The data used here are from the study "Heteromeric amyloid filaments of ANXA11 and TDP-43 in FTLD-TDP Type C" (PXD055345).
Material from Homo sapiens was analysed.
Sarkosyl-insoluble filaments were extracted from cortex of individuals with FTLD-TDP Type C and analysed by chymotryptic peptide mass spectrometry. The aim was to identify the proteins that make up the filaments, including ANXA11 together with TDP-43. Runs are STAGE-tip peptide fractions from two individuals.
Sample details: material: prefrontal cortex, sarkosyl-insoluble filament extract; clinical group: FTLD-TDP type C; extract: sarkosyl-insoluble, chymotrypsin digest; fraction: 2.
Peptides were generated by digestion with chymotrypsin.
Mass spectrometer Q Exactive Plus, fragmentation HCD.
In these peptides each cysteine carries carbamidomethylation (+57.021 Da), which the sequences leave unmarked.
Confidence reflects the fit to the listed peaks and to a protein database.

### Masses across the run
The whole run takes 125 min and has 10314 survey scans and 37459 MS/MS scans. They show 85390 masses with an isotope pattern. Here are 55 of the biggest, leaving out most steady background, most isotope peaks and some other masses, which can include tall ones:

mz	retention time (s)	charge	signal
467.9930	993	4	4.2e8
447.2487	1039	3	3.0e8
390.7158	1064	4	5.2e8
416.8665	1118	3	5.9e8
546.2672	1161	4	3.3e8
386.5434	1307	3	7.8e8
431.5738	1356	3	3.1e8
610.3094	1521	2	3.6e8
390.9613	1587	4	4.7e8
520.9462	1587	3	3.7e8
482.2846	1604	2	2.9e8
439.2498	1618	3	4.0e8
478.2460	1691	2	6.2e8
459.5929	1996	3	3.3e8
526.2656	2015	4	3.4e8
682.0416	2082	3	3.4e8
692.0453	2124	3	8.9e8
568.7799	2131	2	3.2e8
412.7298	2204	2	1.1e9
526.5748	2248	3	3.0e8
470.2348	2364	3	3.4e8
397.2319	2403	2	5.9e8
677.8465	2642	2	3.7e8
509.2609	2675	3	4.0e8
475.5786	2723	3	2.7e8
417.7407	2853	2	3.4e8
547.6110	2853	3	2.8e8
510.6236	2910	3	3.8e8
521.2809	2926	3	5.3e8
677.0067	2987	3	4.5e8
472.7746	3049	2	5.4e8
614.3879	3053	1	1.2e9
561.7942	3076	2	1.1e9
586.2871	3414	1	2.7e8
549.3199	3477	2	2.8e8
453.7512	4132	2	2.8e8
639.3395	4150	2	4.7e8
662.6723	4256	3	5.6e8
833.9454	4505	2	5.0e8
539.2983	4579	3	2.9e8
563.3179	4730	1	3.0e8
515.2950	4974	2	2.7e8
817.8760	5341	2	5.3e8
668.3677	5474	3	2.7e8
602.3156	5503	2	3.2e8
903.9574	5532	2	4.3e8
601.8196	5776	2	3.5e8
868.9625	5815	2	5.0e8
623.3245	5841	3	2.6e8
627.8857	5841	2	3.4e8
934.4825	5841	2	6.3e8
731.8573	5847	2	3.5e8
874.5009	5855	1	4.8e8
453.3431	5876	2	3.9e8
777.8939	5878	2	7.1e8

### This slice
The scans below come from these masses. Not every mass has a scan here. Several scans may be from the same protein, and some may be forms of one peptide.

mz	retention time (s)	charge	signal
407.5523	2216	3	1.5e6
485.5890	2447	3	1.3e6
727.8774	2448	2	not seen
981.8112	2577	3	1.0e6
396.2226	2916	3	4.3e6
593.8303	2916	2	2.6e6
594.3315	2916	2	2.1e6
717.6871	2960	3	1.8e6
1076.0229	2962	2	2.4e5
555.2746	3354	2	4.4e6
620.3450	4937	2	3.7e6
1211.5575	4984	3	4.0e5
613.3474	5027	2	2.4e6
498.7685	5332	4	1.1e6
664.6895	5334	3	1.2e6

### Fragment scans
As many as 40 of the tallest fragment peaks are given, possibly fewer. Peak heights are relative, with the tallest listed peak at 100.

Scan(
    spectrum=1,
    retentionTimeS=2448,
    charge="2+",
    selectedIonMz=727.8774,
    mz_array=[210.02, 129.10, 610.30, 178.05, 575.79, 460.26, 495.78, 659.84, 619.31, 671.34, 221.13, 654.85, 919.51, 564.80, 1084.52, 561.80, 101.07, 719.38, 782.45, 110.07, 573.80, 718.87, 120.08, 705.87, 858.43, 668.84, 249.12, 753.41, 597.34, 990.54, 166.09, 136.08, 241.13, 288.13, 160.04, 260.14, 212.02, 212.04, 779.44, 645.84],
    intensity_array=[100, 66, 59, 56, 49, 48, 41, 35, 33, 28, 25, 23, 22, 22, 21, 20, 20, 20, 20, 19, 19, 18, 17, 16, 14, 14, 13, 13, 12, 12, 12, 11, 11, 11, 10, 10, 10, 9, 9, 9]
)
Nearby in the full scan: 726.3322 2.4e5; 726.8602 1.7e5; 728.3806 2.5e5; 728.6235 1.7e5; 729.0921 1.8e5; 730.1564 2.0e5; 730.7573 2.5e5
Peak identities: [(858.43, "y9"), (1084.52, "y11"), (597.34, "b5"), (668.84, "y13-NH3²⁺"), (241.13, "b2-NH3"), (718.87, "p-H2O²⁺")]
Rank 1: TRLPEGAPARGCGL
P(correct): 0.60
Runners-up: anything else 0.40

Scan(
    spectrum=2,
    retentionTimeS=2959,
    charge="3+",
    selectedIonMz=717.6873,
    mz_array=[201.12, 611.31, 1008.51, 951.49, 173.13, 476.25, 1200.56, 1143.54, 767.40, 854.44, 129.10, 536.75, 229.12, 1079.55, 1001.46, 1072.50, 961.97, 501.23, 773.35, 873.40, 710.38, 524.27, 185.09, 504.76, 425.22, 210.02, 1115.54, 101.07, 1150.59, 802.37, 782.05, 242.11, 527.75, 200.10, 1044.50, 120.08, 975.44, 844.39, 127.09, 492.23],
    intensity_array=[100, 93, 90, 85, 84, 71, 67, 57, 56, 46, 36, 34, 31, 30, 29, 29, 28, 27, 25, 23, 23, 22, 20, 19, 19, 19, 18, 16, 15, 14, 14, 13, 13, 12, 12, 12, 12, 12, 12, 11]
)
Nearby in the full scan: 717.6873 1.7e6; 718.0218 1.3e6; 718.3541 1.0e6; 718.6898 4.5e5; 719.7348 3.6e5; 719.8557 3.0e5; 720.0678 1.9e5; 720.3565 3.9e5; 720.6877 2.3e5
Peak identities: [(611.31, "y5"), (710.38, "y6"), (767.40, "y7"), (854.44, "y8"), (951.49, "y9"), (476.25, "y9²⁺"), (1008.51, "y10"), (504.76, "y10²⁺"), (1079.55, "y11"), (1150.59, "y12"), (961.97, "y20²⁺"), (229.12, "b2"), (802.37, "b8"), (873.40, "b9"), (1001.46, "b10"), (501.23, "b10²⁺"), (1072.50, "b11"), (536.75, "b11²⁺"), (1143.54, "b12"), (1200.56, "b13"), (492.23, "b10-H2O²⁺"), (527.75, "b11-H2O²⁺"), (201.12, "a2"), (1044.50, "a11"), (1115.54, "a12"), (185.09, "PS internal"), (200.10, "AQ internal"), (242.11, "GPS internal"), (101.07, "imm Q")]
Rank 1: DLSGSRGEAQAAGPSGVSVSRY
P(correct): 0.99
Runners-up: nothing close

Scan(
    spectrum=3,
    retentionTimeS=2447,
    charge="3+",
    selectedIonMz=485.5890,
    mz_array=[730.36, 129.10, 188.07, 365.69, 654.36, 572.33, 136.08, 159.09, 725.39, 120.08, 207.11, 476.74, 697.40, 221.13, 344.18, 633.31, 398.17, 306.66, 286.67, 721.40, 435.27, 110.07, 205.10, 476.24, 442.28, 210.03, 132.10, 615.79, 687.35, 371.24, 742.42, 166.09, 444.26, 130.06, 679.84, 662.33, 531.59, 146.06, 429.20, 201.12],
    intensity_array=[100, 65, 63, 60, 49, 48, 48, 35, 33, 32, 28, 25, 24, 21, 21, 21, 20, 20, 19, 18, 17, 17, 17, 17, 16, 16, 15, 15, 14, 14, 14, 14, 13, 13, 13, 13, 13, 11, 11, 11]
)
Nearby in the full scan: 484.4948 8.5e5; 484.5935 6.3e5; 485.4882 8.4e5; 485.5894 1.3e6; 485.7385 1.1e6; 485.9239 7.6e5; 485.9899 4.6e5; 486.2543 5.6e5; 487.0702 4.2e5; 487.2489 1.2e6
Peak identities: [(132.10, "y1"), (633.31, "y6"), (730.36, "y7"), (365.69, "y7²⁺"), (371.24, "b3"), (654.36, "b6"), (725.39, "b7"), (662.33, "b13²⁺"), (697.40, "a7")]
Rank 1: TRLPEGAPARGCGL
P(correct): 0.90
Runners-up: nothing close

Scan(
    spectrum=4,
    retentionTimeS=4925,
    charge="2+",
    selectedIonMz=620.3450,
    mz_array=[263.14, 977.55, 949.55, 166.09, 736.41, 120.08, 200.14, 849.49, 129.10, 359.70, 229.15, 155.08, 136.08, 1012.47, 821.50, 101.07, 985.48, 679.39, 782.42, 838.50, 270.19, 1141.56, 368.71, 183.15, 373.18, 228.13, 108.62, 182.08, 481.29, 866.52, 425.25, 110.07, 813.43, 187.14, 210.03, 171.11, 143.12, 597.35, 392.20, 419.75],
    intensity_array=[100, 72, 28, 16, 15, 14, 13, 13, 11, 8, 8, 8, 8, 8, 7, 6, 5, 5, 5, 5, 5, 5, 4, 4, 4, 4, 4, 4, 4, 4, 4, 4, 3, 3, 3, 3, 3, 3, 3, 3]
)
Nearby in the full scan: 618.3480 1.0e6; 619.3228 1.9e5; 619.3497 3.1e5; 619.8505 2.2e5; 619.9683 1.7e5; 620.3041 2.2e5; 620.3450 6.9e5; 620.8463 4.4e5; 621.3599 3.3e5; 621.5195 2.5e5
Peak identities: [(166.09, "y1"), (263.14, "y2"), (270.19, "b2"), (481.29, "b5"), (679.39, "b7"), (736.41, "b8"), (368.71, "b8²⁺"), (849.49, "b9"), (425.25, "b9²⁺"), (977.55, "b10"), (373.18, "y3-H2O"), (359.70, "b8-H2O²⁺"), (821.50, "a9"), (949.55, "a10"), (143.12, "GL-CO internal"), (155.08, "PG internal"), (171.11, "GL internal"), (101.07, "imm Q"), (120.08, "imm F")]
Rank 1: RLPGGPTGLQPF
P(correct): 0.99
Runners-up: nothing close

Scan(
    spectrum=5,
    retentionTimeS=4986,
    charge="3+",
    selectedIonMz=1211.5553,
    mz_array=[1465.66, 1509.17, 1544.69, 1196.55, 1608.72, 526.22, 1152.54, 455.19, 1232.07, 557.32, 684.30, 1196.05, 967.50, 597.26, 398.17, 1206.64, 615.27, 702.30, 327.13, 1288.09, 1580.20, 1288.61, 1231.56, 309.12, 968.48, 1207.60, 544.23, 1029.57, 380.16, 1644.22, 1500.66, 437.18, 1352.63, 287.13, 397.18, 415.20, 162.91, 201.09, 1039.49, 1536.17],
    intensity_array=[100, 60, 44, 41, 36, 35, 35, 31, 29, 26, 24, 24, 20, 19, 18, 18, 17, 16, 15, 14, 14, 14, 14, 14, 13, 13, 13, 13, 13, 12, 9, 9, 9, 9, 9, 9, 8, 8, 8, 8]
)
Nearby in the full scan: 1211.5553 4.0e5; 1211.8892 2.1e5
Peak identities: [(557.32, "y4"), (967.50, "y8"), (1206.64, "y11"), (1039.49, "y18²⁺"), (1152.54, "y20²⁺"), (1196.05, "y21²⁺"), (1231.56, "y22²⁺"), (1352.63, "y24²⁺"), (1465.66, "y26²⁺"), (1509.17, "y27²⁺"), (201.09, "b2"), (544.23, "b7"), (615.27, "b8"), (702.30, "b9"), (1500.66, "y27-NH3²⁺"), (327.13, "b4-H2O"), (398.17, "b5-H2O"), (455.19, "b6-H2O"), (526.22, "b7-H2O"), (597.26, "b8-H2O"), (684.30, "b9-H2O"), (287.13, "AGSA internal"), (1196.55, "y21²⁺ M+1"), (1232.07, "y22²⁺ M+1")]
Rank 1: EAGSAGAASPEELASPEERACPEEPAAPSPEPRVW at M+1
P(correct): 0.90
Runners-up: nothing close

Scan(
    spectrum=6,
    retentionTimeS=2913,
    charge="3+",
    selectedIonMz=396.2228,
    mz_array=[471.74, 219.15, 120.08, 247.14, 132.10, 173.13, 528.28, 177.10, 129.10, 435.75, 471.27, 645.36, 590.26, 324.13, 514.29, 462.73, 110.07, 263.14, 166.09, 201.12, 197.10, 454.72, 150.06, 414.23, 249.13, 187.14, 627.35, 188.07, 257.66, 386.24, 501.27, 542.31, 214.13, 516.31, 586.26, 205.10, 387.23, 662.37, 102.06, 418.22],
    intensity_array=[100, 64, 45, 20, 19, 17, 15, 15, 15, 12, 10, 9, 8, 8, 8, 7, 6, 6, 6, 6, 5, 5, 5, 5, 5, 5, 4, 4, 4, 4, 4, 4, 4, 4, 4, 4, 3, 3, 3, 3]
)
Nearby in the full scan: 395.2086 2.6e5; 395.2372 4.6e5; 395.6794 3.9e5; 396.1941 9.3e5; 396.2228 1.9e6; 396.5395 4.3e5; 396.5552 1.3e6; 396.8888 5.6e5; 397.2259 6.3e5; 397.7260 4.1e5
Peak identities: [(132.10, "y1"), (516.31, "y4"), (645.36, "y5"), (214.13, "b2"), (471.27, "b5"), (542.31, "b6"), (414.23, "b8²⁺"), (471.74, "b9²⁺"), (528.28, "b10²⁺"), (627.35, "y5-H2O"), (197.10, "b2-NH3"), (263.14, "b6-NH3²⁺"), (462.73, "b9-H2O²⁺"), (173.13, "LS-CO internal"), (201.12, "LS internal"), (102.06, "imm E")]
Rank 1: GRLSGAERDLL
P(correct): 0.99
Runners-up: nothing close

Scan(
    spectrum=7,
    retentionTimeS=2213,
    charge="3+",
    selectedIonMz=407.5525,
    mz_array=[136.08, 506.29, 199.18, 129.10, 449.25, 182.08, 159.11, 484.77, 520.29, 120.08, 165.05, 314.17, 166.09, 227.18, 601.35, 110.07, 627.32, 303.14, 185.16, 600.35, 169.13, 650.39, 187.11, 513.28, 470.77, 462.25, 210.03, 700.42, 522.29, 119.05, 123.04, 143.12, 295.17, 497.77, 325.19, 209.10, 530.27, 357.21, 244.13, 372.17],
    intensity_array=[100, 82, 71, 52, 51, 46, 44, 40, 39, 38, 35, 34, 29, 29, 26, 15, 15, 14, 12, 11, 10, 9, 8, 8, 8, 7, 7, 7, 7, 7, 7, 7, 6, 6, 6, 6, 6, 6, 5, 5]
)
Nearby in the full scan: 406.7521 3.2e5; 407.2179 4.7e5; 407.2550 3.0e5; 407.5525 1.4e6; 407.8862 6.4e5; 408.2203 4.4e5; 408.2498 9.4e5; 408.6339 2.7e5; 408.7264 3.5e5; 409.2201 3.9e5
Peak identities: [(182.08, "y1"), (513.28, "b4"), (449.25, "b7²⁺"), (484.77, "b8²⁺"), (520.29, "b9²⁺"), (136.08, "imm Y")]
Rank 1: RLNELRDAAY
P(correct): 0.85
Runners-up: anything else 0.15

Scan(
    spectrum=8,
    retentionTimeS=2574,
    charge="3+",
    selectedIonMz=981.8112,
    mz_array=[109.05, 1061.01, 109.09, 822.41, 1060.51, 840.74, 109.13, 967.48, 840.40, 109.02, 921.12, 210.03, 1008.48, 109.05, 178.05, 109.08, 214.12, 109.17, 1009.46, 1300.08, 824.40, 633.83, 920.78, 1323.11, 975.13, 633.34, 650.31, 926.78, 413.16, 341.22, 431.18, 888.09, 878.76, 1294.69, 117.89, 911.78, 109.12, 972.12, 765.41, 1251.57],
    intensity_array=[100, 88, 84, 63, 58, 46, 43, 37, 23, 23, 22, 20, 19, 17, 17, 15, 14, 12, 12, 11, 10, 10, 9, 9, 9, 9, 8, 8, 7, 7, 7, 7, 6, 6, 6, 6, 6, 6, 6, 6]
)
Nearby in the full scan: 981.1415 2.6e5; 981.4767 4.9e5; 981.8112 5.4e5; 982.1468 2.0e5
Peak identities: [(822.41, "y8"), (1008.48, "y10"), (214.12, "b3"), (633.34, "b14²⁺"), (967.48, "b21²⁺"), (1060.51, "b23²⁺"), (975.13, "p-H2O³⁺"), (633.83, "b14²⁺ M+1"), (1061.01, "b23²⁺ M+1")]
Rank 1: AAALGPAGERAGSRPQSPSGDADARGDAAVY at M+2
P(correct): 0.60
Runners-up: anything else 0.40

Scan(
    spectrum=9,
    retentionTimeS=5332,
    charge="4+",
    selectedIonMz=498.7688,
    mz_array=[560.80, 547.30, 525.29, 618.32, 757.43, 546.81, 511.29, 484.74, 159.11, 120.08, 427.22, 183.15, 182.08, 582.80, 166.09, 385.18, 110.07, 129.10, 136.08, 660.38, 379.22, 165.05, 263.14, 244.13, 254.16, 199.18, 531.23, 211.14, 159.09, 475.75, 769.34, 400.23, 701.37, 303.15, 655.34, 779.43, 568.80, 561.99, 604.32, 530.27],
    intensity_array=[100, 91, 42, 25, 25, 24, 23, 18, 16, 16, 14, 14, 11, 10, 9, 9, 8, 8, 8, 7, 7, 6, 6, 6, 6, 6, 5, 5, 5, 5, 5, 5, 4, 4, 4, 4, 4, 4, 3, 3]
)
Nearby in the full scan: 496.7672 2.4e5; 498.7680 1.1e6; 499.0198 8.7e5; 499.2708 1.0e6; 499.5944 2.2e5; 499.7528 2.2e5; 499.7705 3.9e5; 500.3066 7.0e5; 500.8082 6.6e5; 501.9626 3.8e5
Peak identities: [(166.09, "y1"), (547.30, "y5"), (660.38, "y6"), (757.43, "y7"), (379.22, "y7²⁺"), (484.74, "b8²⁺"), (582.80, "b10²⁺"), (618.32, "b11²⁺"), (530.27, "y5-NH3"), (120.08, "imm F"), (159.09, "imm W")]
Rank 1: DPRADRWAPVAPLPRGAF
P(correct): 0.90
Runners-up: nothing close

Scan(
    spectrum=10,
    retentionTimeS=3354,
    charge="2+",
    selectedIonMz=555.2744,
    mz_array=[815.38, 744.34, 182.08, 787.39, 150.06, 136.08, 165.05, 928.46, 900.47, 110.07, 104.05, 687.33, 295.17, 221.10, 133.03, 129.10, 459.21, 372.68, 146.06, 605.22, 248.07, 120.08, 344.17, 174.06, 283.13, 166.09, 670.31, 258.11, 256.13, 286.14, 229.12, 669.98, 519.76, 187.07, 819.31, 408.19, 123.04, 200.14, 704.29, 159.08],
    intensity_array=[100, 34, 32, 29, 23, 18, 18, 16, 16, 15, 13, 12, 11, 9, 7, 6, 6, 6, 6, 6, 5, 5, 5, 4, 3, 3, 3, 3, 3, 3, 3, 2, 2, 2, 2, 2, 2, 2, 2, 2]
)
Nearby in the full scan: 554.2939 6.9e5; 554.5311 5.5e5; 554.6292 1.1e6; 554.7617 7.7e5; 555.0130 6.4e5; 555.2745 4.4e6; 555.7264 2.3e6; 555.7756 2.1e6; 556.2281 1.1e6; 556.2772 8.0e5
Peak identities: [(182.08, "y1"), (295.17, "y2"), (459.21, "b4"), (687.33, "b6"), (344.17, "b6²⁺"), (744.34, "b7"), (372.68, "b7²⁺"), (815.38, "b8"), (408.19, "b8²⁺"), (928.46, "b9"), (787.39, "a8"), (900.47, "a9"), (229.12, "LD internal"), (286.14, "LDG internal"), (136.08, "imm Y")]
Rank 1: RCAALDGAIY
P(correct): 0.95
Runners-up: nothing close

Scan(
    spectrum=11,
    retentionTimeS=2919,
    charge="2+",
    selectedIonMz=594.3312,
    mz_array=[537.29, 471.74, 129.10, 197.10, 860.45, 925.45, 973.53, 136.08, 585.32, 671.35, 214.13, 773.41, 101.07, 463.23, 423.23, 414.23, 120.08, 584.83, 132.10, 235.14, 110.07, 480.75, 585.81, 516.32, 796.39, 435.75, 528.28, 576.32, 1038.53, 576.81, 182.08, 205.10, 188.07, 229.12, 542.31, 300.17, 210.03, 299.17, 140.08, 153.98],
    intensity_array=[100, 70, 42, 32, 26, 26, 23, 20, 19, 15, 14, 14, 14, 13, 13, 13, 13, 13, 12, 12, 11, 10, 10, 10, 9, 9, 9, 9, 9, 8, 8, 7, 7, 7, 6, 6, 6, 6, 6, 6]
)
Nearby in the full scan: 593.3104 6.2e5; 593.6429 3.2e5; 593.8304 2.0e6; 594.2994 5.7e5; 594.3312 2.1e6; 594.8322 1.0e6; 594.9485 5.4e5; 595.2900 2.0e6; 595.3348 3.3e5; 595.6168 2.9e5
Peak identities: [(132.10, "y1"), (516.32, "y4"), (773.41, "y7"), (860.45, "y8"), (973.53, "y9"), (214.13, "b2"), (542.31, "b6"), (671.35, "b7"), (414.23, "b8²⁺"), (471.74, "b9²⁺"), (528.28, "b10²⁺"), (197.10, "b2-NH3"), (925.45, "b9-NH3"), (463.23, "b9-NH3²⁺"), (1038.53, "b10-NH3"), (584.83, "p-H2O²⁺"), (585.32, "p-NH3²⁺"), (229.12, "DL internal")]
Rank 1: GRLSGAERDLL at M+1
P(correct): 0.99
Runners-up: nothing close

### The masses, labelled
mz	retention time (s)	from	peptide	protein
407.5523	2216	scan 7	RLNELRDAAY	KBTBD11
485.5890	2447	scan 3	TRLPEGAPARGCGL	KBTBD11
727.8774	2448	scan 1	TRLPEGAPARGCGL (uncertain)	KBTBD11, if the peptide is right
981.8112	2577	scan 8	AAALGPAGERAGSRPQSPSGDADARGDAAVY at M+2 (uncertain)	KBTBD11, if the peptide is right
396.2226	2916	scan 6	GRLSGAERDLL	KBTBD11
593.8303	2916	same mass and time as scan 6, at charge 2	GRLSGAERDLL	KBTBD11
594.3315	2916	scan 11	GRLSGAERDLL at M+1	KBTBD11
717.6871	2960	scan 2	DLSGSRGEAQAAGPSGVSVSRY	KBTBD11
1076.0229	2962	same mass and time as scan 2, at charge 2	DLSGSRGEAQAAGPSGVSVSRY	KBTBD11
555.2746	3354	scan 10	RCAALDGAIY	KBTBD11
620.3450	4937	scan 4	RLPGGPTGLQPF	KBTBD11
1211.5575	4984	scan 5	EAGSAGAASPEELASPEERACPEEPAAPSPEPRVW at M+1	KBTBD11
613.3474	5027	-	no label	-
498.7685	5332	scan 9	DPRADRWAPVAPLPRGAF	KBTBD11
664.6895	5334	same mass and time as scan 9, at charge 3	DPRADRWAPVAPLPRGAF	KBTBD11

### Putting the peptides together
- Scans 2, 3, 4, 5, 6, 7, 9, 10 and 11: 8 peptides of Kelch repeat and BTB domain-containing protein 11 (KBTBD11, O94819). These scans cover residues 79-113, 247-256, 274-284, 341-354, 429-446, 506-527 and 542-563 of its 623 residues. Scans 1 and 8 may belong here too.